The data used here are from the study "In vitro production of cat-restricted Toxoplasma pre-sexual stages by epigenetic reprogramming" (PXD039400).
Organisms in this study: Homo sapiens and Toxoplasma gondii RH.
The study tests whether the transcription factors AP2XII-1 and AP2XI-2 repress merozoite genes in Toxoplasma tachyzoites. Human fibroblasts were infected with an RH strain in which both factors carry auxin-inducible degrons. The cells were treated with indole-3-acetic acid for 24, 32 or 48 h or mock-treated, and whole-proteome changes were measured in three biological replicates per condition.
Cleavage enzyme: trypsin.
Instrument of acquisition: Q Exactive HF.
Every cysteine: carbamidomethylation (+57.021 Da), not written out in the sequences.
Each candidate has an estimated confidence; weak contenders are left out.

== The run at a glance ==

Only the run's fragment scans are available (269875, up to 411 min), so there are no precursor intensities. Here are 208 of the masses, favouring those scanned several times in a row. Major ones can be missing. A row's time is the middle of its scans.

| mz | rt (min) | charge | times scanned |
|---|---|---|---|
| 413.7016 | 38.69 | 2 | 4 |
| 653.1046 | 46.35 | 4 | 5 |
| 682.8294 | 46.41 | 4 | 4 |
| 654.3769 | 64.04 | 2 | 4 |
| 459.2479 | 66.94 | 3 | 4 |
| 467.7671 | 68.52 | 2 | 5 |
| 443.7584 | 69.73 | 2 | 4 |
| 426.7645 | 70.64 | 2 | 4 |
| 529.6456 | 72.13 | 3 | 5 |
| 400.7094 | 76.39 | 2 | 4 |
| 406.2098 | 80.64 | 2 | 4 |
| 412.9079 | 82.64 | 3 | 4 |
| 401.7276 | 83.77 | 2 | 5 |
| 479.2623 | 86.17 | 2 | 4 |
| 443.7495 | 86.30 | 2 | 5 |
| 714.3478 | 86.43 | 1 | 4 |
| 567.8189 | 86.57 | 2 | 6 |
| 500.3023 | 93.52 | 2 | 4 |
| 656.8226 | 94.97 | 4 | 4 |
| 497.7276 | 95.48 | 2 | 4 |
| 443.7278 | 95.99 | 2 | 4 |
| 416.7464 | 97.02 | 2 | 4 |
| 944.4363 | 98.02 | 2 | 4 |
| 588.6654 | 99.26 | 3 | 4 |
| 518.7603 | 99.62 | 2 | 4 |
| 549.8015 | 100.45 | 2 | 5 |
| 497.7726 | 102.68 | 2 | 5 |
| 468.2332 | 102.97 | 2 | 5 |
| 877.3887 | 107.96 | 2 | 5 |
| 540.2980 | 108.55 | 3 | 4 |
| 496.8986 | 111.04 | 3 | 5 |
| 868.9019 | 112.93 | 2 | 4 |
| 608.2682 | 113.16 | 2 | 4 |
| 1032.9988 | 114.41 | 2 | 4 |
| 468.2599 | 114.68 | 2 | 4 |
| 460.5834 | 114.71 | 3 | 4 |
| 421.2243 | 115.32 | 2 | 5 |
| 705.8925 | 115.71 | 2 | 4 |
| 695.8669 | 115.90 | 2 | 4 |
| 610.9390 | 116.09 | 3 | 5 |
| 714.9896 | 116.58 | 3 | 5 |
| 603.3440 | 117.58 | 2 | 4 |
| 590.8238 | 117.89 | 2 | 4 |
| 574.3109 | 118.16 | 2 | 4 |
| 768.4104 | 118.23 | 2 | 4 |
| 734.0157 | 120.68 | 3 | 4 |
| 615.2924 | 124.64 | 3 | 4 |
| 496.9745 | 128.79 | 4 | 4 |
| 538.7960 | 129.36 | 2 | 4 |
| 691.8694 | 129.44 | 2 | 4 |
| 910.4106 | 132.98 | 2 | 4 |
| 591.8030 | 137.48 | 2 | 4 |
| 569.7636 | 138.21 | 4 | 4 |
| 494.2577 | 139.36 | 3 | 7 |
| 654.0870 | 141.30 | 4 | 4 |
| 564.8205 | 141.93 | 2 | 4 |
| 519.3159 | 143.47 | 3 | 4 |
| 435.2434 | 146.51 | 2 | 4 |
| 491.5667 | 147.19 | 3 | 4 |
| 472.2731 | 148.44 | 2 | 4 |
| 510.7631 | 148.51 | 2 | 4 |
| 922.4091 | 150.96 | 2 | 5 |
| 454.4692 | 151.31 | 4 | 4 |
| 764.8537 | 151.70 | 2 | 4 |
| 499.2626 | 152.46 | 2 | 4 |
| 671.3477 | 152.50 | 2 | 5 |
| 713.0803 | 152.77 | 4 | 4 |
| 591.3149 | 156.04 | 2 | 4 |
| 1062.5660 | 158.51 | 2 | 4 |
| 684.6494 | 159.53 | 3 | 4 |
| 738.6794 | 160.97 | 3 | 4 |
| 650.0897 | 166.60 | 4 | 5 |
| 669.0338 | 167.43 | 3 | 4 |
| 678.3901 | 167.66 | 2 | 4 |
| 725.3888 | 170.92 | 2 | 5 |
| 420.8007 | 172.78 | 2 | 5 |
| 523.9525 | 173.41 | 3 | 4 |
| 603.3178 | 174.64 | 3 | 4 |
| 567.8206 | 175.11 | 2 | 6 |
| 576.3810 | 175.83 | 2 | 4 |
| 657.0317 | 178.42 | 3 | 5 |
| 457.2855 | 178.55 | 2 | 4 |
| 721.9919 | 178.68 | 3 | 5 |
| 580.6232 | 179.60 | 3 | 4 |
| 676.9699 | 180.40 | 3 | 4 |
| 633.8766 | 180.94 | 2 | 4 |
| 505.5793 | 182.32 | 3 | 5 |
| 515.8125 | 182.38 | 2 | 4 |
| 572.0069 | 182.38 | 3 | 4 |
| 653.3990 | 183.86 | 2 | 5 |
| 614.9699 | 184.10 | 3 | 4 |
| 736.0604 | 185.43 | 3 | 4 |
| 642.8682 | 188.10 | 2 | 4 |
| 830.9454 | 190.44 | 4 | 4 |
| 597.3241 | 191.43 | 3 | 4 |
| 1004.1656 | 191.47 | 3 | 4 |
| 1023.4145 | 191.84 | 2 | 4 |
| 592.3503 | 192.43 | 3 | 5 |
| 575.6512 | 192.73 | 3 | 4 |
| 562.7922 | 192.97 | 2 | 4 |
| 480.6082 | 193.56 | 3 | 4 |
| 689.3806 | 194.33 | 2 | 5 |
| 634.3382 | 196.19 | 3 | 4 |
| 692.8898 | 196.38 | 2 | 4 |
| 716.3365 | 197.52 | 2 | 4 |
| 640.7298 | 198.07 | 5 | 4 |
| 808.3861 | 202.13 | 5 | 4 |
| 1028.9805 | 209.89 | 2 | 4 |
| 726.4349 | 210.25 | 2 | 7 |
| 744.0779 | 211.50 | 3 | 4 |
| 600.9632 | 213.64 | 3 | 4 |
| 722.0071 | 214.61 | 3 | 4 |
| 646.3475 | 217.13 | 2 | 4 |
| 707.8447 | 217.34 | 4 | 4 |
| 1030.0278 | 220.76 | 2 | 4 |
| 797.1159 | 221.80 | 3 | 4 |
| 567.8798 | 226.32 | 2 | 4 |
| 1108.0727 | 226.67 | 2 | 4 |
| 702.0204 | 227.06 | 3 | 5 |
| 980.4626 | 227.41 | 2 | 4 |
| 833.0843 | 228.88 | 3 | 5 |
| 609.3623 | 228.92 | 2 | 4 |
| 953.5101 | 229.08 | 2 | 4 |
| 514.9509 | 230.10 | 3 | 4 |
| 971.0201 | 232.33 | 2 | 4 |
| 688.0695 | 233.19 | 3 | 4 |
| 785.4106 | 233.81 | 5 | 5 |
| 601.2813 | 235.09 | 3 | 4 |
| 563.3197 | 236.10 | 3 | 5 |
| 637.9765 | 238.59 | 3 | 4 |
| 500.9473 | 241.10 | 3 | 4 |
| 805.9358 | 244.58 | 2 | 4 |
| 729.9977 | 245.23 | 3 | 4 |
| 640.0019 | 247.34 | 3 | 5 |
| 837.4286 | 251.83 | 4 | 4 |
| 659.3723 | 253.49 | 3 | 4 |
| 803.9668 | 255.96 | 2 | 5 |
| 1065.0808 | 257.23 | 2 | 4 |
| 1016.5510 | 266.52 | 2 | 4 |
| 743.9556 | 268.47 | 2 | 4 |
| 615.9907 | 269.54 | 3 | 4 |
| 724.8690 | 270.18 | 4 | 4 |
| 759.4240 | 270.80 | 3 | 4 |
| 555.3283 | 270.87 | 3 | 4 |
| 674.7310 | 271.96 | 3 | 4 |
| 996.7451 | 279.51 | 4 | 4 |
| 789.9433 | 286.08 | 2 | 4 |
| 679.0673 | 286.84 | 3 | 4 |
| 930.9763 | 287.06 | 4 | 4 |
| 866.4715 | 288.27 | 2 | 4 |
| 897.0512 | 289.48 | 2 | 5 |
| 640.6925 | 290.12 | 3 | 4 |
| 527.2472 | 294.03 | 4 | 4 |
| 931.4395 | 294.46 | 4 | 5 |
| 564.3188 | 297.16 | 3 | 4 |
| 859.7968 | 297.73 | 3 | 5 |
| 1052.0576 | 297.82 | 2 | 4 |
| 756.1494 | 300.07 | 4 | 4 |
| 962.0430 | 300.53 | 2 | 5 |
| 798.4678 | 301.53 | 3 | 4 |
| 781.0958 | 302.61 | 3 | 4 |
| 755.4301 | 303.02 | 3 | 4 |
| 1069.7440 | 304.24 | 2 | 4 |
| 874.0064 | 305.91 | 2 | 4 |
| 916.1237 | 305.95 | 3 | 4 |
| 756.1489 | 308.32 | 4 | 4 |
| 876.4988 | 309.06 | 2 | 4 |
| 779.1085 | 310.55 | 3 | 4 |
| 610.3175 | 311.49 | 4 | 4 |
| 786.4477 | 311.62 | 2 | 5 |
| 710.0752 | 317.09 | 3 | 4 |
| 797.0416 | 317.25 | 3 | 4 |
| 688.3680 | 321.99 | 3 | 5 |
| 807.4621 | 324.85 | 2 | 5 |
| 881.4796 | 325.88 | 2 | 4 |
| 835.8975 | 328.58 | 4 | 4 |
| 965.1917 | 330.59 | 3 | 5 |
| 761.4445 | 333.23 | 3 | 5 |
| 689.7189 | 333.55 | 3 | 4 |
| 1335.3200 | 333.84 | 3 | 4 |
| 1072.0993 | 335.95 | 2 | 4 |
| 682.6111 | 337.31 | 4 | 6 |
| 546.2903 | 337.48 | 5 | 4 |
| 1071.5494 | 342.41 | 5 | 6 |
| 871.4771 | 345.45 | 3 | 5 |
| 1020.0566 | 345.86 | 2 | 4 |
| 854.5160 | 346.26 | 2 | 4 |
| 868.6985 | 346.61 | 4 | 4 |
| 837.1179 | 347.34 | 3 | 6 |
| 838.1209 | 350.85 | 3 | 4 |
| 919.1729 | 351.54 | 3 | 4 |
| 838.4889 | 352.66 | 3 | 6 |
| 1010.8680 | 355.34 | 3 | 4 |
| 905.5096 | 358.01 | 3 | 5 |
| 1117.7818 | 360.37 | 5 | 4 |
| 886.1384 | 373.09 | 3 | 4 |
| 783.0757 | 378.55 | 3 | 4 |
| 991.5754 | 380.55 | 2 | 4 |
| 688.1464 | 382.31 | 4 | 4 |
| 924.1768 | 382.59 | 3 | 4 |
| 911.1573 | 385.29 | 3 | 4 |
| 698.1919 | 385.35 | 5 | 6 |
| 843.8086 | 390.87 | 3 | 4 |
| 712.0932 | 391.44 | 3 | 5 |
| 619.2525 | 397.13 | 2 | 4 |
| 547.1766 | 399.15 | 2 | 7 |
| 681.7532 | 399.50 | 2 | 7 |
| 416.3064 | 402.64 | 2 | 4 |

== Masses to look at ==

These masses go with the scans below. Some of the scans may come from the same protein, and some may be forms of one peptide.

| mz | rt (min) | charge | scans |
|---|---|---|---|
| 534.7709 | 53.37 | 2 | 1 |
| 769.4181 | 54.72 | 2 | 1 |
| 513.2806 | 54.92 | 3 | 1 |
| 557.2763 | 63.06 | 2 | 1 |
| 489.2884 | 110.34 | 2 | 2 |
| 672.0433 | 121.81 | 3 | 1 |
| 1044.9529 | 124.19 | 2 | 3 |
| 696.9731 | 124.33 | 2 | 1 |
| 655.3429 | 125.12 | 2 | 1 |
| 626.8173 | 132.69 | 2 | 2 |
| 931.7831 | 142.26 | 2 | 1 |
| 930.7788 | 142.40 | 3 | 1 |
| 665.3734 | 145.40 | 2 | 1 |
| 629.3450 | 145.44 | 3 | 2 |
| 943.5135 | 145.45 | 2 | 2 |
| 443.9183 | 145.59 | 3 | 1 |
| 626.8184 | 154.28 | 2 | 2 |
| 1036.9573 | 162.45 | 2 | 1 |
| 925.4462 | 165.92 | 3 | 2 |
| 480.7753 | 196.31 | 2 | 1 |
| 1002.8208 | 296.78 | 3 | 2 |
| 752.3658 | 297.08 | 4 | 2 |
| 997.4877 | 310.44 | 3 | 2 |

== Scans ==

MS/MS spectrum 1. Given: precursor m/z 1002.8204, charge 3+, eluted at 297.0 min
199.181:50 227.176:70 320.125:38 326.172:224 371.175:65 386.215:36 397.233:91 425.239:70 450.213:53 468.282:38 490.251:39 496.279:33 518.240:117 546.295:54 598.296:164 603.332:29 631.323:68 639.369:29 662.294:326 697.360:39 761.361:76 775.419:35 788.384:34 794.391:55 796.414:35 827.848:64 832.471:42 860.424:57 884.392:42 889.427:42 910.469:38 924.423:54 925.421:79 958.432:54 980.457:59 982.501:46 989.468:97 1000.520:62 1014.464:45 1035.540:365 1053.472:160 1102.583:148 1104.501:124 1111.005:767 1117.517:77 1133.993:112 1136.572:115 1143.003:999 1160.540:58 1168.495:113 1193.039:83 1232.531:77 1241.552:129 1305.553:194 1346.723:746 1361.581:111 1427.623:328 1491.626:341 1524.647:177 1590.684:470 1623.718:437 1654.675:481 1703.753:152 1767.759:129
ID: ILAPLDVPCLFIYGEHDEYVPDM[Oxidation]QR - 0.99
Source protein: Putative hydrolase family or acyltransferase family,related protein (BN1205_109460, B6KVV5, Toxoplasma gondii)
Peaks accounted for: 199.181 a2 | 227.176 b2 | 326.172 internal-PLD | 371.175 internal-PCL | 386.215 y3-64 | 425.239 internal-PLDV | 450.213 y3 | 598.296 y5-64 | 662.294 y5 | 697.360 y6-64 | 761.361 y6 | 794.391 internal-PCLFIY | 827.848 y13^2 | 860.424 y7-64 | 884.392 y14^2 | 924.423 y7 | 989.468 y8-64 | 1014.464 y16^2 | 1053.472 y8 | 1104.501 y9-64 | 1111.005 y18-64^2 | 1133.993 y18-18^2 | 1143.003 y18^2 | 1168.495 y9 | 1241.552 y20-17^2 | 1305.553 y10 | 1427.623 y12-64 | 1491.626 y12 | 1590.684 y13-64 | 1654.675 y13 | 1767.759 y14

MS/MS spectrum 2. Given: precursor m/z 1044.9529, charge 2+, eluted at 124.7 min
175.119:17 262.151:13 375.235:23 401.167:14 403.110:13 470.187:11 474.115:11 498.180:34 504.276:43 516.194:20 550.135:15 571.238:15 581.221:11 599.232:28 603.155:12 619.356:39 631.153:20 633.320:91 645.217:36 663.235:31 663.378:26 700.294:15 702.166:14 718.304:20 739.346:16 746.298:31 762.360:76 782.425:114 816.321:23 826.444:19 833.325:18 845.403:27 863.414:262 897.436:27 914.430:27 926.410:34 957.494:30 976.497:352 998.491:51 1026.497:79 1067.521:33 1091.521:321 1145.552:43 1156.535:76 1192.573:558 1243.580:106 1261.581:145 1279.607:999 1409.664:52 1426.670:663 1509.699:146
ID: LGDDDM[Oxidation]FSTDLTEEELSR - 0.99
Source protein: Putative hydrolase family or acyltransferase family,related protein (BN1205_109460, B6KVV5, Toxoplasma gondii)
Peaks accounted for: 175.119 y1 | 262.151 y2 | 375.235 y3 | 401.167 b4 | 403.110 internal-GDDD | 498.180 b5-18 | 504.276 y4 | 516.194 b5 | 599.232 b6-64 | 633.320 y5 | 645.217 b6-18 | 663.235 b6 | 746.298 b7-64 | 762.360 y6 | 845.403 y7-18 | 863.414 y7 | 976.497 y8 | 1091.521 y9 | 1192.573 y10 | 1261.581 y11-18 | 1279.607 y11 | 1426.670 y12 | 1509.699 y13-64

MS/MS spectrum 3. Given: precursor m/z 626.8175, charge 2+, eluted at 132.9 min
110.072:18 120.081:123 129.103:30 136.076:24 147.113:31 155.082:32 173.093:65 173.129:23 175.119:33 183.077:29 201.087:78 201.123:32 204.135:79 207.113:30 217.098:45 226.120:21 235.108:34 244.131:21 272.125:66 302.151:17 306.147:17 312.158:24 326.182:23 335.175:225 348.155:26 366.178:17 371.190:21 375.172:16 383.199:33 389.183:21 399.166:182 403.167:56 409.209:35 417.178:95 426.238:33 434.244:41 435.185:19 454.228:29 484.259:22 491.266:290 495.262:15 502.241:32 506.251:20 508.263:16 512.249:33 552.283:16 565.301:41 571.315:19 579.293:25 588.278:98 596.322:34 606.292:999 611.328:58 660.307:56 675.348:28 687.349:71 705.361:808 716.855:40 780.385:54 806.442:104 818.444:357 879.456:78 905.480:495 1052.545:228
ID: EAFSLVN[Deamidated]GVMGK - 0.99
Source protein: Putative hydrolase family or acyltransferase family,related protein (BN1205_109460, B6KVV5, Toxoplasma gondii)
Peaks accounted for: 120.081 Imm-F | 129.103 y1-18 | 147.113 y1 | 173.093 a2 | 173.129 internal-SL-28 | 183.077 b2-18 | 201.087 b2 | 201.123 internal-SL | 204.135 y2 | 207.113 internal-FS-28 | 217.098 internal-FS-18 | 235.108 internal-FS | 272.125 internal-VN[Deamidated]G | 306.147 internal-AFS | 335.175 y3 | 348.155 b3 | 371.190 internal-VN[Deamidated]GV | 403.167 internal-N[Deamidated]GVM | 417.178 b4-18 | 434.244 y4 | 435.185 b4 | 491.266 y5 | 606.292 y6 | 705.361 y7 | 818.444 y8 | 905.480 y9 | 1052.545 y10

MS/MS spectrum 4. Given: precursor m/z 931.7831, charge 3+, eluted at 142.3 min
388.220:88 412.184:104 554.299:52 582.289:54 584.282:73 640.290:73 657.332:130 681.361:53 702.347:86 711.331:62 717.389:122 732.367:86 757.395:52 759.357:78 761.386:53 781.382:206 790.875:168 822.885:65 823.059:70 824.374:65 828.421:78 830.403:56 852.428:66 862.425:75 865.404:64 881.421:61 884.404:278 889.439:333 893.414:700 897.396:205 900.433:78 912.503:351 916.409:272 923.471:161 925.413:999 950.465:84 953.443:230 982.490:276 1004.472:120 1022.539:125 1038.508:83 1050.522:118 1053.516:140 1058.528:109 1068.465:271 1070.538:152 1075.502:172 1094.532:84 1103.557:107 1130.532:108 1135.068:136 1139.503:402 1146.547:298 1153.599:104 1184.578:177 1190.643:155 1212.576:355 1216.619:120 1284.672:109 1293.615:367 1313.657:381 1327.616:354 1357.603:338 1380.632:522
ID: APQADVVFLPGNHSFAADGDSTAM[Oxidation]ISR as its M+3 isotope - 0.90
Source protein: Putative hydrolase family or acyltransferase family,related protein (BN1205_109460, B6KVV5, Toxoplasma gondii)
Peaks accounted for: 412.184 internal-PQAD | 554.299 a6 | 582.289 b6 | 640.290 internal-PGNHSF | 681.361 b7 | 717.389 y7-64 | 781.382 y7 | 828.421 b8 | 889.439 y9-64 | 893.414 y18-64^2 | 916.409 y18-18^2 | 925.413 y18^2 | 953.443 y9 | 1004.472 y10-64 | 1068.465 y10 | 1075.502 y11-64 | 1139.503 y11 | 1146.547 y12-64 | 1293.615 y13-64 | 1357.603 y13

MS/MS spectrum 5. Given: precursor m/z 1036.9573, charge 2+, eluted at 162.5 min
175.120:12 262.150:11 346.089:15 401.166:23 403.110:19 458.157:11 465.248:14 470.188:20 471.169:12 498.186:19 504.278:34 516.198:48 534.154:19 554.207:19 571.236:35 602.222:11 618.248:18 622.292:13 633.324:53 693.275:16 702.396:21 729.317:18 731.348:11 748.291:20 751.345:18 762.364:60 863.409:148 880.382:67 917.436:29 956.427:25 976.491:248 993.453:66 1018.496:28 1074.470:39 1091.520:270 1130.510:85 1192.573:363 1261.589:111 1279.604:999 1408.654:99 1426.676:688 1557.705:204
Compared with scan 2, this peptide measures about 15.99 Da lighter. Shared peaks include scan 2's y5, y6, y7, y8, y9, y10, y11 and y12.
ID: LGDDDMFSTDLTEEELSR - 0.99
Source protein: Putative hydrolase family or acyltransferase family,related protein (BN1205_109460, B6KVV5, Toxoplasma gondii)
Peaks accounted for: 175.120 y1 | 262.150 y2 | 346.089 internal-DDD | 401.166 b4 | 403.110 internal-GDDD | 498.186 b5-18 | 504.278 y4 | 516.198 b5 | 633.324 y5 | 762.364 y6 | 863.409 y7 | 976.491 y8 | 1091.520 y9 | 1192.573 y10 | 1261.589 y11-18 | 1279.604 y11 | 1408.654 y12-18 | 1426.676 y12 | 1557.705 y13

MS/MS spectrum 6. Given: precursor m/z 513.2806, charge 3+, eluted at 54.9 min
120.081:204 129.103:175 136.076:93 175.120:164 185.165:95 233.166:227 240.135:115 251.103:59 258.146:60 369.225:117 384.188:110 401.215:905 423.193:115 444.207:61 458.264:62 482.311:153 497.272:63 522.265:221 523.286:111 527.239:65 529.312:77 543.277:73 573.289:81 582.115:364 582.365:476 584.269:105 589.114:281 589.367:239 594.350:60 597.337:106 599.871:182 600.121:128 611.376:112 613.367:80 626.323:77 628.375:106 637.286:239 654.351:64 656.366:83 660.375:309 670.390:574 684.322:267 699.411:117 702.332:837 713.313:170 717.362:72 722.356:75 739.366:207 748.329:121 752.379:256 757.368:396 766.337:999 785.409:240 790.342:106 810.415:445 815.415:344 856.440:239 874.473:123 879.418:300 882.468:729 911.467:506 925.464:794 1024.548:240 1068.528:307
ID: LVEKGEPDGVLPER - 0.99
Source protein: Putative hydrolase family or acyltransferase family,related protein (BN1205_109460, B6KVV5, Toxoplasma gondii)
Peaks accounted for: 175.120 y1 | 185.165 a2 | 384.188 y3-17 | 401.215 y3 | 444.207 internal-EKGE | 497.272 y4-17 | 613.367 y5 | 656.366 b6 | 670.390 y6 | 785.409 y7 | 882.468 y8 | 925.464 b9 | 1068.528 y10

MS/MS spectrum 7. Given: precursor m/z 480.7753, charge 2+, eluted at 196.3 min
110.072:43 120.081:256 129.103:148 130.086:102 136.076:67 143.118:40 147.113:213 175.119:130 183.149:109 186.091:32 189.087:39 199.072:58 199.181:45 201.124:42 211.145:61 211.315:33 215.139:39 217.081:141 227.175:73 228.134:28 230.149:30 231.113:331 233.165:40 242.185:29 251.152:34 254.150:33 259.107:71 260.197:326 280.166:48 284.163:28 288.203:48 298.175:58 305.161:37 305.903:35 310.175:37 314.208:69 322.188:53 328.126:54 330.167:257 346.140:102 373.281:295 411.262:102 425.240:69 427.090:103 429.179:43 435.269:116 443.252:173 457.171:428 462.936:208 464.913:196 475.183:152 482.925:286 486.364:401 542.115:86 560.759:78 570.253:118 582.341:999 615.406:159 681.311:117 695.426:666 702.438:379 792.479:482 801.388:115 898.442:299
ID: [Gln->pyro-Glu]-QFSELLIK - 0.99
Source protein: Putative hydrolase family or acyltransferase family,related protein (BN1205_109460, B6KVV5, Toxoplasma gondii)
Peaks accounted for: 120.081 Imm-F | 129.103 y1-18 | 130.086 y1-17 | 147.113 y1 | 231.113 a2 | 242.185 y2-18 | 259.107 b2 | 260.197 y2 | 328.126 b3-18 | 330.167 internal-SEL | 346.140 b3 | 373.281 y3 | 443.252 internal-SELL | 457.171 b4-18 | 475.183 b4 | 486.364 y4 | 570.253 b5-18 | 615.406 y5 | 702.438 y6

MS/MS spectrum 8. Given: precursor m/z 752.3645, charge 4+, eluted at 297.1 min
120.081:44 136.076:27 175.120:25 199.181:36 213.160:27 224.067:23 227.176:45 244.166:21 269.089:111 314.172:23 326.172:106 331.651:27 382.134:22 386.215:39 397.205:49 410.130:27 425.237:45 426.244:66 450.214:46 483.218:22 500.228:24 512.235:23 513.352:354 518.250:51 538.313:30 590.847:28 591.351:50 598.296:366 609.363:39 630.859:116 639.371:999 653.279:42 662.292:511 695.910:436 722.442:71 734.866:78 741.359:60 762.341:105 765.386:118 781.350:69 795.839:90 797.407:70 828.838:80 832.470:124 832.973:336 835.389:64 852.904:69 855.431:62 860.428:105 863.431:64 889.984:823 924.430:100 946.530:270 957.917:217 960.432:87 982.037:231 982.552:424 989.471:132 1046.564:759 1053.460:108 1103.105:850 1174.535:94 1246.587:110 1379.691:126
The same neutral mass as scan 1, in a different charge state and at about the same time. Shared peaks include scan 1's b2, y3, y5, y7 and y8.
ID: ILAPLDVPCLFIYGEHDEYVPDM[Oxidation]QR - 0.90
Source protein: Putative hydrolase family or acyltransferase family,related protein (BN1205_109460, B6KVV5, Toxoplasma gondii)
Peaks accounted for: 120.081 Imm-F | 136.076 Imm-Y | 175.120 y1 | 199.181 a2 | 227.176 b2 | 331.651 y5^2 | 386.215 y3-64 | 450.214 y3 | 598.296 y5-64 | 653.279 y10^2 | 662.292 y5 | 722.442 b7 | 762.341 y18^3 | 860.428 y7-64 | 924.430 y7 | 957.917 y15^2 | 989.471 y8-64 | 1053.460 y8

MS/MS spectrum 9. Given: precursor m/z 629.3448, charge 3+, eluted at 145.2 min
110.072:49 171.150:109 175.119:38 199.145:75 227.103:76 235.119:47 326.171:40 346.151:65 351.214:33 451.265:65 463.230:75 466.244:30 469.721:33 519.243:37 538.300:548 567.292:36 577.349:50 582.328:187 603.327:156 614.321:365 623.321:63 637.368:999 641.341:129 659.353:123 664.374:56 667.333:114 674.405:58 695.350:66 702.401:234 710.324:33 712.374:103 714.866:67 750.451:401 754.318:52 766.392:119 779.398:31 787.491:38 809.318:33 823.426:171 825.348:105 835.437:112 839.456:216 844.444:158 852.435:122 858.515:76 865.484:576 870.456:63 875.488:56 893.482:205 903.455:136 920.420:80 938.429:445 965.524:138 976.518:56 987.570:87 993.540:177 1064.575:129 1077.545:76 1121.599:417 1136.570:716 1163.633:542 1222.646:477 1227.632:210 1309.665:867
ID: VVLAGHSTGAQDIVSYLR - 0.99
Source protein: Putative hydrolase family or acyltransferase family,related protein (BN1205_109460, B6KVV5, Toxoplasma gondii)
Peaks accounted for: 110.072 Imm-H | 171.150 a2 | 175.119 y1 | 199.145 b2 | 451.265 y3 | 538.300 y4 | 577.349 b6 | 637.368 y5 | 664.374 b7 | 714.866 y13-18^2 | 750.451 y6 | 835.437 y16-18^2 | 844.444 y16^2 | 865.484 y7 | 893.482 b10 | 976.518 y8-17 | 993.540 y8 | 1064.575 y9 | 1121.599 y10 | 1136.570 b12 | 1222.646 y11 | 1309.665 y12
Probable second peptide in the scan: HPEVPVPNLHVM[Oxidation]MTLR [z=3] - 235.119 b2 | 463.230 b4 | 659.353 b6 | 766.392 y6 | 903.455 y7 | 1227.632 y10

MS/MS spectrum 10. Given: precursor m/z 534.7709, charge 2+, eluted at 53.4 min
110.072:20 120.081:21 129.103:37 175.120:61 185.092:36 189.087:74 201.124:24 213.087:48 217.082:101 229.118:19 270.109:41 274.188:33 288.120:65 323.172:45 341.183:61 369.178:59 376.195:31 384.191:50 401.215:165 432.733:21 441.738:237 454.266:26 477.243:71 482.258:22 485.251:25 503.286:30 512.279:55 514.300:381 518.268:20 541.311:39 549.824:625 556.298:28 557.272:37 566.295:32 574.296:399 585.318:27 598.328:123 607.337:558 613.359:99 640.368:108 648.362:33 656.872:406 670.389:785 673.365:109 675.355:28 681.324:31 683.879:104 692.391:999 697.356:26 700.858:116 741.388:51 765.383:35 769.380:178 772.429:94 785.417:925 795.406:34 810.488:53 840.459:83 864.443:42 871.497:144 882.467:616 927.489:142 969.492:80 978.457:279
Against scan 6, the neutral mass is about 469.29 Da lighter. Shared peaks include that scan's y1, y3, y6, y7 and y8.
ID: GEPDGVLPER - 0.99
Source protein: Putative hydrolase family or acyltransferase family,related protein (BN1205_109460, B6KVV5, Toxoplasma gondii)
Peaks accounted for: 175.120 y1 | 270.109 internal-PDG | 369.178 internal-PDGV | 384.191 y3-17 | 401.215 y3 | 432.733 y8-18^2 | 441.738 y8^2 | 482.258 internal-PDGVL | 514.300 y4 | 670.389 y6 | 765.383 b8 | 785.417 y7 | 882.467 y8

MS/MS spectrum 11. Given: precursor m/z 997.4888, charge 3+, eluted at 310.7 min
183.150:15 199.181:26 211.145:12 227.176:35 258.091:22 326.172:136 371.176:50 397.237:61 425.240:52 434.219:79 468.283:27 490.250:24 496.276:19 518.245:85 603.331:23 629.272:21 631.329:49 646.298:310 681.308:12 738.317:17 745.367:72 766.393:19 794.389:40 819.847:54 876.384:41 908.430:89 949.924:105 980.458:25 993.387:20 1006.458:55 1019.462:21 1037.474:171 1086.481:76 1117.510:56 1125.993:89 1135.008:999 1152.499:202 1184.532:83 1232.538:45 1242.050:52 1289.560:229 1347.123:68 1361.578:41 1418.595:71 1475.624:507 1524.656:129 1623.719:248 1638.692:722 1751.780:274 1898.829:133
Compared with scan 8, this peptide measures about 15.98 Da lighter. Recurring here: that scan's b2. Moved by the same mass, divided by the ion's charge: scan 8's y3 to 434.219, y5 to 646.298, y7 to 908.430, y8 to 1037.474, y15^2 to 949.924.
ID: ILAPLDVPCLFIYGEHDEYVPDMQR - 0.99
Source protein: Putative hydrolase family or acyltransferase family,related protein (BN1205_109460, B6KVV5, Toxoplasma gondii)
Peaks accounted for: 183.150 internal-PL-28 | 199.181 a2 | 211.145 internal-PL | 227.176 b2 | 258.091 internal-PC | 326.172 internal-PLD | 371.176 internal-PCL | 425.240 internal-PLDV | 434.219 y3 | 518.245 internal-PCLF | 629.272 y5-17 | 631.329 internal-PCLFI | 646.298 y5 | 738.317 y12^2 | 745.367 y6 | 794.389 internal-PCLFIY | 819.847 y13^2 | 876.384 y14^2 | 908.430 y7 | 949.924 y15^2 | 1006.458 y16^2 | 1019.462 y8-18 | 1037.474 y8 | 1086.481 y17^2 | 1125.993 y18-18^2 | 1135.008 y18^2 | 1152.499 y9 | 1184.532 y19^2 | 1242.050 y20^2 | 1289.560 y10 | 1347.123 y22^2 | 1418.595 y11 | 1475.624 y12 | 1638.692 y13 | 1751.780 y14 | 1898.829 y15

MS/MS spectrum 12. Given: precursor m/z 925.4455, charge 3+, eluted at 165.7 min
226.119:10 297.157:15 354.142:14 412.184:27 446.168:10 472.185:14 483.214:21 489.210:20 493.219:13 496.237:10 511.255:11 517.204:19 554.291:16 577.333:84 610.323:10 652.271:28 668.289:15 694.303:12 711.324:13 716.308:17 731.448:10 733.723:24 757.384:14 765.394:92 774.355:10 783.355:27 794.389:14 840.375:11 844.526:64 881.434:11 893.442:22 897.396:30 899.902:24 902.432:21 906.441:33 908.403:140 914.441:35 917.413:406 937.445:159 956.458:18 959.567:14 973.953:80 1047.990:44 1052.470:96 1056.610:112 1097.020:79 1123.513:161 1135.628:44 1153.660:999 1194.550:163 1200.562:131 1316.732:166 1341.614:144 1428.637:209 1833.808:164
ID: APQADVVFLPGNHSFAADGDSTAMISR - 0.99
Source protein: Putative hydrolase family or acyltransferase family,related protein (BN1205_109460, B6KVV5, Toxoplasma gondii)
Peaks accounted for: 226.119 internal-PQ | 297.157 b3 | 412.184 internal-PQAD | 483.214 b5 | 493.219 internal-PGNHS | 511.255 internal-PQADV | 610.323 internal-PQADVV | 765.394 y7 | 774.355 y15-18^2 | 783.355 y15^2 | 840.375 y16^2 | 908.403 y18-18^2 | 917.413 y18^2 | 937.445 y9 | 973.953 y19^2 | 1052.470 y10 | 1097.020 y21^2 | 1123.513 y11 | 1194.550 y12 | 1200.562 b24^2 | 1341.614 y13 | 1428.637 y14 | 1833.808 y18
Probable second peptide in the scan: YANGGAYPPDLSLITAAR [z=2] - 731.448 y7 | 844.526 y8 | 1056.610 y10 | 1153.660 y11

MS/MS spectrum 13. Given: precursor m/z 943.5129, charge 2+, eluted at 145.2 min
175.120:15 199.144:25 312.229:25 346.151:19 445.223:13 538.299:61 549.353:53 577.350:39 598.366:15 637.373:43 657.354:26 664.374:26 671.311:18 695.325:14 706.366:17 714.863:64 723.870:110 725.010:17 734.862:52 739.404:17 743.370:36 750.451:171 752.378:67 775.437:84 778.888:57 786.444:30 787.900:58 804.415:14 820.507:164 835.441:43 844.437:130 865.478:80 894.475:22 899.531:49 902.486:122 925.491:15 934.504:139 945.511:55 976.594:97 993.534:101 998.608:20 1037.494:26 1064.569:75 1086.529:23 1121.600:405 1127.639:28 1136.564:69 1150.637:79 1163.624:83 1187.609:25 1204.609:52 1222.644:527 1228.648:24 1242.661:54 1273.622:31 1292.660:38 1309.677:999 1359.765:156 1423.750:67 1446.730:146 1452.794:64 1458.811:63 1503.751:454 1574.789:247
The same neutral mass as scan 9, in a different charge state and at about the same time. The peaks in common include that scan's y6, y7, y8, y9, y10, y11, y12 and y16^2.
ID: VVLAGHSTGAQDIVSYLR - 0.99
Source protein: Putative hydrolase family or acyltransferase family,related protein (BN1205_109460, B6KVV5, Toxoplasma gondii)
Peaks accounted for: 175.120 y1 | 199.144 b2 | 312.229 b3 | 538.299 y4 | 549.353 a6 | 577.350 b6 | 637.373 y5 | 664.374 b7 | 714.863 y13-18^2 | 723.870 y13^2 | 743.370 y14-18^2 | 750.451 y6 | 752.378 y14^2 | 778.888 y15-18^2 | 787.900 y15^2 | 835.441 y16-18^2 | 844.437 y16^2 | 865.478 y7 | 934.504 parent-18^2 | 993.534 y8 | 1064.569 y9 | 1121.600 y10 | 1136.564 b12 | 1222.644 y11 | 1292.660 y12-17 | 1309.677 y12 | 1446.730 y13 | 1503.751 y14 | 1574.789 y15

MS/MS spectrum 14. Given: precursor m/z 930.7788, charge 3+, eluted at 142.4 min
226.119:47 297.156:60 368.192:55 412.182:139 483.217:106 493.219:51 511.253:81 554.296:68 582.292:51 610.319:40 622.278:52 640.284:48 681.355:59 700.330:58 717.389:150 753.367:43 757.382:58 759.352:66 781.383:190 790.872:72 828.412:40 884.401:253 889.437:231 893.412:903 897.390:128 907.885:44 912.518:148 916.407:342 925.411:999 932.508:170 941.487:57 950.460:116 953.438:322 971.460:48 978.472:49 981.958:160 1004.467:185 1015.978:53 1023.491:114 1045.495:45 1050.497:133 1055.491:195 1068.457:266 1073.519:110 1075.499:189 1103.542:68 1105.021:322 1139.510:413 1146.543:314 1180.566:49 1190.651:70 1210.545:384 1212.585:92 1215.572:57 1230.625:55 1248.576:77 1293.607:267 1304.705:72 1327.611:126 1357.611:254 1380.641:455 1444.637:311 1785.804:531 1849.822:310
Relative to scan 12, the neutral mass is about 16.00 Da heavier. The peaks in common include scan 12's b3 and b5. Shifted by that mass: that scan's y7 to 781.383, y9 to 953.438, y10 to 1068.457, y11 to 1139.510, y12 to 1210.545.
ID: APQADVVFLPGNHSFAADGDSTAM[Oxidation]ISR - 0.99
Source protein: Putative hydrolase family or acyltransferase family,related protein (BN1205_109460, B6KVV5, Toxoplasma gondii)
Peaks accounted for: 226.119 internal-PQ | 297.156 b3 | 368.192 b4 | 412.182 internal-PQAD | 483.217 b5 | 493.219 internal-PGNHS | 511.253 internal-PQADV | 554.296 a6 | 582.292 b6 | 610.319 internal-PQADVV | 640.284 internal-PGNHSF | 681.355 b7 | 717.389 y7-64 | 781.383 y7 | 828.412 b8 | 889.437 y9-64 | 893.412 y18-64^2 | 916.407 y18-18^2 | 925.411 y18^2 | 953.438 y9 | 981.958 y19^2 | 1004.467 y10-64 | 1023.491 y20-64^2 | 1055.491 y20^2 | 1068.457 y10 | 1075.499 y11-64 | 1105.021 y21^2 | 1139.510 y11 | 1146.543 y12-64 | 1210.545 y12 | 1293.607 y13-64 | 1357.611 y13 | 1380.641 y14-64 | 1444.637 y14 | 1849.822 y18

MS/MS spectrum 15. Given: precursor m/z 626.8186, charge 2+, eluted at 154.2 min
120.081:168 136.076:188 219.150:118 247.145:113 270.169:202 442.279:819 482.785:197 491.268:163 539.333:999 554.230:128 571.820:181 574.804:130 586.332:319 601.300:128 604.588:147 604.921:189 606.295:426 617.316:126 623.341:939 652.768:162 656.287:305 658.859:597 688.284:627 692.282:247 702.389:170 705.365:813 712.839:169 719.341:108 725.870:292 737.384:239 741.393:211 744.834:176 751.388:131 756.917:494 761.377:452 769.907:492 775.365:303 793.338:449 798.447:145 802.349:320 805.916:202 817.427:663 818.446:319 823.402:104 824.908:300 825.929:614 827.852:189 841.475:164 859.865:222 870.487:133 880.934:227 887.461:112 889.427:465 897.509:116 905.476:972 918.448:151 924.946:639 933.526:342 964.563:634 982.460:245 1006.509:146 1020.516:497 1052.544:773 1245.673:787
Same precursor as scan 3, but 21 min later. The peaks in common include that scan's y5, y6, y7, y8, y9 and y10.
ID: EAFSLVN[Deamidated]GVMGK - 0.98
Source protein: Putative hydrolase family or acyltransferase family,related protein (BN1205_109460, B6KVV5, Toxoplasma gondii)
Peaks accounted for: 120.081 Imm-F | 491.268 y5 | 606.295 y6 | 705.365 y7 | 802.349 b8-17 | 818.446 y8 | 887.461 y9-18 | 905.476 y9 | 918.448 b9 | 1052.544 y10

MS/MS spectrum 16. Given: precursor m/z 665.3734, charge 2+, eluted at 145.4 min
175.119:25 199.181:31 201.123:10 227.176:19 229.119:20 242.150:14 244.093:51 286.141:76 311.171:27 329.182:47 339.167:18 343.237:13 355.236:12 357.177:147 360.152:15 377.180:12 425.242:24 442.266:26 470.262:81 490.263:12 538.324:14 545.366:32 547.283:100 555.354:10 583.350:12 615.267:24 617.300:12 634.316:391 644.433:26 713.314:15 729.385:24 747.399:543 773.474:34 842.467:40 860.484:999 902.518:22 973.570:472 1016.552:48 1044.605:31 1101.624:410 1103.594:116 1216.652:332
ID: IDGAILISGISDR - 0.99
Source protein: Putative hydrolase family or acyltransferase family,related protein (BN1205_109460, B6KVV5, Toxoplasma gondii)
Peaks accounted for: 175.119 y1 | 201.123 a2 | 229.119 b2 | 242.150 internal-GAI | 244.093 internal-DGA | 286.141 b3 | 329.182 a4 | 339.167 b4-18 | 355.236 internal-GAIL | 357.177 b4 | 360.152 y3-17 | 377.180 y3 | 442.266 a5 | 470.262 b5 | 490.263 y4 | 547.283 y5 | 555.354 a6 | 583.350 b6 | 634.316 y6 | 729.385 y7-18 | 747.399 y7 | 842.467 y8-18 | 860.484 y8 | 973.570 y9 | 1044.605 y10 | 1101.624 y11 | 1216.652 y12
Probable second peptide in the scan: LLSNEEVTALIK [z=2] - 227.176 b2 | 545.366 y5 | 644.433 y6 | 773.474 y7 | 902.518 y8 | 1103.594 y10

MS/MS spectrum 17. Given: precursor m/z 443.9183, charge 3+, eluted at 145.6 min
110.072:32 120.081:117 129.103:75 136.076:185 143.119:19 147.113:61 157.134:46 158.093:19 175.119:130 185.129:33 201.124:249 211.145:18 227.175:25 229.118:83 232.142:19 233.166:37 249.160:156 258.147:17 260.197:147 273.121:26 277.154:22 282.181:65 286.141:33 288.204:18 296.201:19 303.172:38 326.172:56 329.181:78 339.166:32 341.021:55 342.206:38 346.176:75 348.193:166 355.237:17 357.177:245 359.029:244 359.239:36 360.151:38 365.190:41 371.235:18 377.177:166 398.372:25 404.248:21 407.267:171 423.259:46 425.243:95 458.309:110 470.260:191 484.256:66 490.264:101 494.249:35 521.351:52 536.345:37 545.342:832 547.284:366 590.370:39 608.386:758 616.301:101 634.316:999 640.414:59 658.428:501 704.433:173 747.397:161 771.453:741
The same neutral mass as scan 16, in a different charge state and at about the same time. The peaks in common include scan 16's b4, b5, y1, y3, y4, y5, y6 and y7.
ID: IDGAILISGISDR - 0.99
Source protein: Putative hydrolase family or acyltransferase family,related protein (BN1205_109460, B6KVV5, Toxoplasma gondii)
Peaks accounted for: 158.093 y1-17 | 175.119 y1 | 201.124 a2 | 229.118 b2 | 258.147 a3 | 273.121 y2-17 | 286.141 b3 | 329.181 a4 | 339.166 b4-18 | 355.237 internal-GAIL | 357.177 b4 | 360.151 y3-17 | 377.177 y3 | 470.260 b5 | 490.264 y4 | 547.284 y5 | 616.301 y6-18 | 634.316 y6 | 747.397 y7
Probable second peptide in the scan: DLISVLAR [z=2] - 359.239 y3 | 458.309 y4 | 545.342 y5 | 658.428 y6

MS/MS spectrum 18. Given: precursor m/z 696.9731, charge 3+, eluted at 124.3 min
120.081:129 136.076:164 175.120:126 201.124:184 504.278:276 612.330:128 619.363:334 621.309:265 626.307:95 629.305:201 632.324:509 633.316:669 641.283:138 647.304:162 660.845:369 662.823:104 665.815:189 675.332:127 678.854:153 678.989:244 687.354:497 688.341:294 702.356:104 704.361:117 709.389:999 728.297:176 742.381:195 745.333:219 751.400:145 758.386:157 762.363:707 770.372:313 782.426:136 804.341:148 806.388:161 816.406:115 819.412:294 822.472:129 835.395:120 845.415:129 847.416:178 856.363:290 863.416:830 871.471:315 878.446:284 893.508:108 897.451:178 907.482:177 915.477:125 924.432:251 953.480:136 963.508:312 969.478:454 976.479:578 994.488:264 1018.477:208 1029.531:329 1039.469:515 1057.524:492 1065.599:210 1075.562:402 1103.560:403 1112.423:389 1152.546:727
The same neutral mass as scan 2, in a different charge state and at about the same time. Shared peaks include that scan's y1, y4, y5, y6, y7 and y8.
ID: LGDDDM[Oxidation]FSTDLTEEELSR - 0.90
Source protein: Putative hydrolase family or acyltransferase family,related protein (BN1205_109460, B6KVV5, Toxoplasma gondii)
Peaks accounted for: 120.081 Imm-F | 175.120 y1 | 504.278 y4 | 633.316 y5 | 745.333 y6-17 | 762.363 y6 | 845.415 y7-18 | 863.416 y7 | 976.479 y8

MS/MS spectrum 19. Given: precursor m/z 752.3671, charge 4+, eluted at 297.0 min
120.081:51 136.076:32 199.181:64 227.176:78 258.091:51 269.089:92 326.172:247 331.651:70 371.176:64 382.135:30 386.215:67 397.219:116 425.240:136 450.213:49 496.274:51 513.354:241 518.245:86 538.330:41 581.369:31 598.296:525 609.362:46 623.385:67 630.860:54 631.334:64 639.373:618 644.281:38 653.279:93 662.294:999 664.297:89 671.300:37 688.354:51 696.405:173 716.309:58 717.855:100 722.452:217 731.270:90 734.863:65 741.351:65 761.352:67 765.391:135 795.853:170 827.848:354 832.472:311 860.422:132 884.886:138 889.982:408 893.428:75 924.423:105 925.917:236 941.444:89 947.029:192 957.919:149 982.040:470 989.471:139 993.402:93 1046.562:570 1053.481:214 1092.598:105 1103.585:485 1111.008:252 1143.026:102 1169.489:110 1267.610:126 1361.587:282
Same neutral mass as scan 1, in a different charge state and at about the same time. Shared peaks include that scan's b2, y3, y5, y6, y7, y8, y13^2 and y18^2.
ID: ILAPLDVPCLFIYGEHDEYVPDM[Oxidation]QR - 0.90
Source protein: Putative hydrolase family or acyltransferase family,related protein (BN1205_109460, B6KVV5, Toxoplasma gondii)
Peaks accounted for: 120.081 Imm-F | 136.076 Imm-Y | 199.181 a2 | 227.176 b2 | 326.172 internal-PLD | 331.651 y5^2 | 371.176 internal-PCL | 382.135 internal-EHD | 386.215 y3-64 | 425.240 internal-PLDV | 450.213 y3 | 518.245 internal-PCLF | 598.296 y5-64 | 623.385 b6 | 644.281 y5-18 | 653.279 y10^2 | 662.294 y5 | 722.452 b7 | 761.352 y6 | 827.848 y13^2 | 860.422 y7-64 | 924.423 y7 | 925.917 y15-64^2 | 957.919 y15^2 | 989.471 y8-64 | 1053.481 y8 | 1092.598 b10 | 1111.008 y18-64^2 | 1143.026 y18^2

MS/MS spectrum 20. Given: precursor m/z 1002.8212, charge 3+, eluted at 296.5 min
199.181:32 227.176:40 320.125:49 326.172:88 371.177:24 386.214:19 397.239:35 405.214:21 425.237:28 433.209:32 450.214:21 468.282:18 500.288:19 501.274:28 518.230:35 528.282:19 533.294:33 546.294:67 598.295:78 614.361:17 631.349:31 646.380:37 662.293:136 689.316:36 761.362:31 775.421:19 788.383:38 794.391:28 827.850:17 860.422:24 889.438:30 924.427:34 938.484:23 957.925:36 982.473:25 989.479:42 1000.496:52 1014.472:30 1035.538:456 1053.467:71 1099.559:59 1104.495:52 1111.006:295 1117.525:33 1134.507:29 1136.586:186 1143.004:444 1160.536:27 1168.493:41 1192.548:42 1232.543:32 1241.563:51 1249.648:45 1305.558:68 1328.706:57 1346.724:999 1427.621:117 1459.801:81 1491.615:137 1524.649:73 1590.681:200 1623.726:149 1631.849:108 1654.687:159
Same precursor as scan 1. The peaks in common include that scan's y8, y9, y10, y12, y13, y13^2, y16^2 and y18^2.
ID: ILAPLDVPCLFIYGEHDEYVPDM[Oxidation]QR - 0.99
Source protein: Putative hydrolase family or acyltransferase family,related protein (BN1205_109460, B6KVV5, Toxoplasma gondii)
Peaks accounted for: 199.181 a2 | 227.176 b2 | 326.172 internal-PLD | 371.177 internal-PCL | 386.214 y3-64 | 425.237 internal-PLDV | 450.214 y3 | 518.230 y8-18^2 | 598.295 y5-64 | 662.293 y5 | 761.362 y6 | 794.391 internal-PCLFIY | 827.850 y13^2 | 924.427 y7 | 957.925 y15^2 | 1014.472 y16^2 | 1053.467 y8 | 1104.495 y9-64 | 1111.006 y18-64^2 | 1134.507 y18-17^2 | 1143.004 y18^2 | 1160.536 y19-64^2 | 1168.493 y9 | 1192.548 y19^2 | 1241.563 y10-64 | 1305.558 y10 | 1427.621 y12-64 | 1491.615 y12 | 1590.681 y13-64 | 1654.687 y13

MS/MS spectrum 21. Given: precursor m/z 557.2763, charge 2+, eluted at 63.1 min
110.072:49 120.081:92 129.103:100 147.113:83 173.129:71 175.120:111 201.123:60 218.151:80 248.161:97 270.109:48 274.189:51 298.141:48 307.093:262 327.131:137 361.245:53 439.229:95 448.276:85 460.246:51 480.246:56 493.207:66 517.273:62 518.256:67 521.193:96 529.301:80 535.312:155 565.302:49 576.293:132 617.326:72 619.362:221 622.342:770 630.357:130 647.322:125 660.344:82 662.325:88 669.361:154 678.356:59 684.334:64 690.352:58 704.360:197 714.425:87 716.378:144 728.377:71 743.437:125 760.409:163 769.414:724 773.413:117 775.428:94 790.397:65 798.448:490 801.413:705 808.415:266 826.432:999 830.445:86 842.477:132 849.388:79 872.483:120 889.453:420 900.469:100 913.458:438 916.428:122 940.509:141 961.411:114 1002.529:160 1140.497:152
ID: [Acetyl]-ASSGFSSSLTK - 0.99
Source protein: Putative hydrolase family or acyltransferase family,related protein (BN1205_109460, B6KVV5, Toxoplasma gondii)
Peaks accounted for: 120.081 Imm-F | 129.103 y1-18 | 147.113 y1 | 248.161 y2 | 270.109 b3-18 | 327.131 b4-18 | 361.245 y3 | 448.276 y4 | 535.312 y5 | 622.342 y6 | 769.414 y7 | 808.415 y8-18 | 826.432 y8 | 913.458 y9

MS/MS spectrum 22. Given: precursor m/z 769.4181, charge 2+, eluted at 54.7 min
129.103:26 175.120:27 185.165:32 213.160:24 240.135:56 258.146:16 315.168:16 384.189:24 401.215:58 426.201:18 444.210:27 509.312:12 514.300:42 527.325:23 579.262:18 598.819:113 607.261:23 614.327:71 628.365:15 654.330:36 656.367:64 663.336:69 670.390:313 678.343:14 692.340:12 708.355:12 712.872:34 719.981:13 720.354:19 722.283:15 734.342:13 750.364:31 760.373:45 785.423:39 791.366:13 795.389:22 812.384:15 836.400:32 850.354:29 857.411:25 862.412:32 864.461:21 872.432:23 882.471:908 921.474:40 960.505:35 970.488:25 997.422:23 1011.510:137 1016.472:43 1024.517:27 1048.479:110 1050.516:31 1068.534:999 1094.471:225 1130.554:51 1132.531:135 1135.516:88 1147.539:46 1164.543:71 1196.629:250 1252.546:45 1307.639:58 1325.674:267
The same neutral mass as scan 6, in a different charge state and at about the same time. The peaks in common include that scan's b6, y1, y3, y6, y7, y8 and y10.
ID: LVEKGEPDGVLPER - 0.99
Source protein: Putative hydrolase family or acyltransferase family,related protein (BN1205_109460, B6KVV5, Toxoplasma gondii)
Peaks accounted for: 175.120 y1 | 185.165 a2 | 213.160 b2 | 240.135 internal-EK-18 | 258.146 internal-EK | 315.168 internal-EKG | 384.189 y3-17 | 401.215 y3 | 444.210 internal-EKGE | 509.312 b5-18 | 514.300 y4 | 527.325 b5 | 598.819 y11^2 | 628.365 a6 | 654.330 y12-18^2 | 656.367 b6 | 663.336 y12^2 | 670.390 y6 | 712.872 y13^2 | 785.423 y7 | 864.461 y8-18 | 882.471 y8 | 1011.510 y9 | 1050.516 y10-18 | 1068.534 y10 | 1196.629 y11 | 1325.674 y12

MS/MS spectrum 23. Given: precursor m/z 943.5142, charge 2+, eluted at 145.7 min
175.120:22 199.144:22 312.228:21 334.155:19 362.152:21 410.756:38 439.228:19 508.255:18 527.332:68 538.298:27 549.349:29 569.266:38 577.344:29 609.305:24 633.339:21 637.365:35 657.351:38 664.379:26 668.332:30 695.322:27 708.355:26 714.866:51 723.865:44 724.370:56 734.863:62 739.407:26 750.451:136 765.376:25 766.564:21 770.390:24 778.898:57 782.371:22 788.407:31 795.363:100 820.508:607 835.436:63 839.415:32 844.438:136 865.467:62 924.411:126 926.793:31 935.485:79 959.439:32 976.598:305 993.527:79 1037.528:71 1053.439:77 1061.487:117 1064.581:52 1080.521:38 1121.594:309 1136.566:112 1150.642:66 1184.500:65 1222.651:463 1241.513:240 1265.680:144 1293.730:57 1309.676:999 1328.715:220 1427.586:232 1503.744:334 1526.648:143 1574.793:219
The same neutral mass as scan 9, at another charge. The peaks in common include scan 9's y6, y7, y8, y9, y10, y11, y12 and y16^2.
ID: VVLAGHSTGAQDIVSYLR - 0.99
Source protein: Putative hydrolase family or acyltransferase family,related protein (BN1205_109460, B6KVV5, Toxoplasma gondii)
Peaks accounted for: 175.120 y1 | 199.144 b2 | 312.228 b3 | 538.298 y4 | 549.349 a6 | 577.344 b6 | 637.365 y5 | 664.379 b7 | 714.866 y13-18^2 | 723.865 y13^2 | 724.370 y13^2 isotope | 750.451 y6 | 778.898 y15-18^2 | 835.436 y16-18^2 | 844.438 y16^2 | 865.467 y7 | 993.527 y8 | 1064.581 y9 | 1121.594 y10 | 1136.566 b12 | 1222.651 y11 | 1309.676 y12 | 1503.744 y14 | 1574.793 y15

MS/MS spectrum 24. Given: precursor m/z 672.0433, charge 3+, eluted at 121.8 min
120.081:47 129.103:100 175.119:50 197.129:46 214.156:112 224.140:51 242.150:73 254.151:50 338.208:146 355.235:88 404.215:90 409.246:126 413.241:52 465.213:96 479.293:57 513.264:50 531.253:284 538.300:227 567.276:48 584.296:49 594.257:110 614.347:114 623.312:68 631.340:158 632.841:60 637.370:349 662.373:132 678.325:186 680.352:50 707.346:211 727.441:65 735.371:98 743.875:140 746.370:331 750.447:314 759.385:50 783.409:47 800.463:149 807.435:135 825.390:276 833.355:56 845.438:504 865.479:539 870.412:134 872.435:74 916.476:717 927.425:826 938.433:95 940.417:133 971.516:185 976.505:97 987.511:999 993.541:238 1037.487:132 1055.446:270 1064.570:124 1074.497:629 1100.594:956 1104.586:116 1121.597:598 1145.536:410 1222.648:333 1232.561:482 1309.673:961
Compared with scan 23, the neutral mass is about 128.09 Da heavier. The peaks in common include that scan's y5, y6, y7, y8, y9, y10, y11 and y12.
ID: KVVLAGHSTGAQDIVSYLR - 0.99
Source protein: Putative hydrolase family or acyltransferase family,related protein (BN1205_109460, B6KVV5, Toxoplasma gondii)
Peaks accounted for: 175.119 y1 | 538.300 y4 | 632.841 b13^2 | 637.370 y5 | 743.875 y14-17^2 | 750.447 y6 | 865.479 y7 | 976.505 y8-17 | 993.541 y8 | 1064.570 y9 | 1104.586 y10-17 | 1121.597 y10 | 1222.648 y11 | 1309.673 y12
Probable second peptide in the scan: QLLAAVDNIADAK [z=2] - 242.150 b2 | 355.235 b3 | 404.215 y4 | 631.340 y6 | 746.370 y7 | 845.438 y8 | 916.476 y9 | 987.511 y10 | 1100.594 y11

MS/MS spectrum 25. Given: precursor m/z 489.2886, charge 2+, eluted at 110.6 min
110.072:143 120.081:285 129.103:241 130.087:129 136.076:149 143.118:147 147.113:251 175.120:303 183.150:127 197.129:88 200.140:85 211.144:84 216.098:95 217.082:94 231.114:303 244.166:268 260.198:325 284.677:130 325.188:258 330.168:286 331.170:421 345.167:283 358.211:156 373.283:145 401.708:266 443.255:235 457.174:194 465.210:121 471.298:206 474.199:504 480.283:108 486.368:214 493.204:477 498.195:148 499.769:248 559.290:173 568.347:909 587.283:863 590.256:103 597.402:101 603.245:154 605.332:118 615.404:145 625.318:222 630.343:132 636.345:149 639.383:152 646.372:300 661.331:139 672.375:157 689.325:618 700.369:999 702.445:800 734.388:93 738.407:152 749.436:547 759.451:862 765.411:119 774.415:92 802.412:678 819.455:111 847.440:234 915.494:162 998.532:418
Relative to scan 7, this peptide measures about 17.03 Da heavier. Shared peaks include scan 7's y1, y2, y3, y4, y5 and y6.
ID: QFSELLIK - 0.99
Source protein: Putative hydrolase family or acyltransferase family,related protein (BN1205_109460, B6KVV5, Toxoplasma gondii)
Peaks accounted for: 120.081 Imm-F | 129.103 y1-18 | 130.087 y1-17 | 147.113 y1 | 260.198 y2 | 330.168 internal-SEL | 373.283 y3 | 443.255 internal-SELL | 474.199 b4-18 | 480.283 parent-18^2 | 486.368 y4 | 587.283 b5-18 | 597.402 y5-18 | 615.404 y5 | 700.369 b6-18 | 702.445 y6

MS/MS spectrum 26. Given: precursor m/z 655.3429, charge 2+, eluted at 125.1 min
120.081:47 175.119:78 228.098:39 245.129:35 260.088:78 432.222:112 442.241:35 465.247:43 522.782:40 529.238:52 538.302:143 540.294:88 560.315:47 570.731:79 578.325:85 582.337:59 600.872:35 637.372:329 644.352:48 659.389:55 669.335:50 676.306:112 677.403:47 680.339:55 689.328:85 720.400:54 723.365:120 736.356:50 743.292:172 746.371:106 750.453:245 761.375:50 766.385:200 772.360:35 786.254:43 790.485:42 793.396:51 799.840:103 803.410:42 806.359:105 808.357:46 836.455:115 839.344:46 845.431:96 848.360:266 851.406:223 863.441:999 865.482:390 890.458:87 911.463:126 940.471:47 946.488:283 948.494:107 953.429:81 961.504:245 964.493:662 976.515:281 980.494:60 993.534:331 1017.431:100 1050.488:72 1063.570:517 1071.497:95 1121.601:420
Relative to scan 13, this peptide measures about 576.34 Da lighter. Recurring here: that scan's y1, y4, y5, y6, y7, y8 and y10.
ID: STGAQDIVSYLR - 0.99
Source protein: Putative hydrolase family or acyltransferase family,related protein (BN1205_109460, B6KVV5, Toxoplasma gondii)
Peaks accounted for: 175.119 y1 | 228.098 b3-18 | 538.302 y4 | 637.372 y5 | 750.453 y6 | 865.482 y7 | 976.515 y8-17 | 993.534 y8 | 1121.601 y10

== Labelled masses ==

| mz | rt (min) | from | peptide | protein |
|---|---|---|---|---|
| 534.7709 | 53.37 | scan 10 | GEPDGVLPER | Putative hydrolase family or acyltransferase family,related protein (B6KVV5) |
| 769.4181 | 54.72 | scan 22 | LVEKGEPDGVLPER | Putative hydrolase family or acyltransferase family,related protein (B6KVV5) |
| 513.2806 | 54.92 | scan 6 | LVEKGEPDGVLPER | Putative hydrolase family or acyltransferase family,related protein (B6KVV5) |
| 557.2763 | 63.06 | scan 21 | [Acetyl]-ASSGFSSSLTK | Putative hydrolase family or acyltransferase family,related protein (B6KVV5) |
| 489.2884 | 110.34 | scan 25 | QFSELLIK | Putative hydrolase family or acyltransferase family,related protein (B6KVV5) |
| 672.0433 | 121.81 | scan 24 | KVVLAGHSTGAQDIVSYLR | Putative hydrolase family or acyltransferase family,related protein (B6KVV5) |
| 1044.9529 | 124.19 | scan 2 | LGDDDM[Oxidation]FSTDLTEEELSR | Putative hydrolase family or acyltransferase family,related protein (B6KVV5) |
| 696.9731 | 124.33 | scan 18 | LGDDDM[Oxidation]FSTDLTEEELSR | Putative hydrolase family or acyltransferase family,related protein (B6KVV5) |
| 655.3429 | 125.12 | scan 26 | STGAQDIVSYLR | Putative hydrolase family or acyltransferase family,related protein (B6KVV5) |
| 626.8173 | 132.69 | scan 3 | EAFSLVN[Deamidated]GVMGK | Putative hydrolase family or acyltransferase family,related protein (B6KVV5) |
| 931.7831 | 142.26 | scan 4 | APQADVVFLPGNHSFAADGDSTAM[Oxidation]ISR as its M+3 isotope | Putative hydrolase family or acyltransferase family,related protein (B6KVV5) |
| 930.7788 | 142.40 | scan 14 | APQADVVFLPGNHSFAADGDSTAM[Oxidation]ISR | Putative hydrolase family or acyltransferase family,related protein (B6KVV5) |
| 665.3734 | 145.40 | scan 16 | IDGAILISGISDR | Putative hydrolase family or acyltransferase family,related protein (B6KVV5) |
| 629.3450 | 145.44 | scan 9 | VVLAGHSTGAQDIVSYLR | Putative hydrolase family or acyltransferase family,related protein (B6KVV5) |
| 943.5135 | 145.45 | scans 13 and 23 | VVLAGHSTGAQDIVSYLR | Putative hydrolase family or acyltransferase family,related protein (B6KVV5) |
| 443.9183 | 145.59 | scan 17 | IDGAILISGISDR | Putative hydrolase family or acyltransferase family,related protein (B6KVV5) |
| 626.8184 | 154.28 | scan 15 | EAFSLVN[Deamidated]GVMGK | Putative hydrolase family or acyltransferase family,related protein (B6KVV5) |
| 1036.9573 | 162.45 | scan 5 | LGDDDMFSTDLTEEELSR | Putative hydrolase family or acyltransferase family,related protein (B6KVV5) |
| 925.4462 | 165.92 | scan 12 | APQADVVFLPGNHSFAADGDSTAMISR | Putative hydrolase family or acyltransferase family,related protein (B6KVV5) |
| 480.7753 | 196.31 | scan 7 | [Gln->pyro-Glu]-QFSELLIK | Putative hydrolase family or acyltransferase family,related protein (B6KVV5) |
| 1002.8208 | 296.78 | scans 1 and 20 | ILAPLDVPCLFIYGEHDEYVPDM[Oxidation]QR | Putative hydrolase family or acyltransferase family,related protein (B6KVV5) |
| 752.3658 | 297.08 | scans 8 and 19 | ILAPLDVPCLFIYGEHDEYVPDM[Oxidation]QR | Putative hydrolase family or acyltransferase family,related protein (B6KVV5) |
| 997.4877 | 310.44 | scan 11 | ILAPLDVPCLFIYGEHDEYVPDMQR | Putative hydrolase family or acyltransferase family,related protein (B6KVV5) |

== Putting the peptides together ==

- Scans 1, 2, 3, 4, 5, 6, 7, 8, 9, 10, 11, 12, 13, 14, 15, 16, 17, 18, 19, 20, 21, 22, 23, 24, 25 and 26: 12 peptides of Putative hydrolase family or acyltransferase family,related protein (BN1205_109460, B6KVV5, Toxoplasma gondii). These scans cover residues 2-12, 132-150, 162-186, 195-208, 226-268, 271-278 and 284-310 of its 320 residues.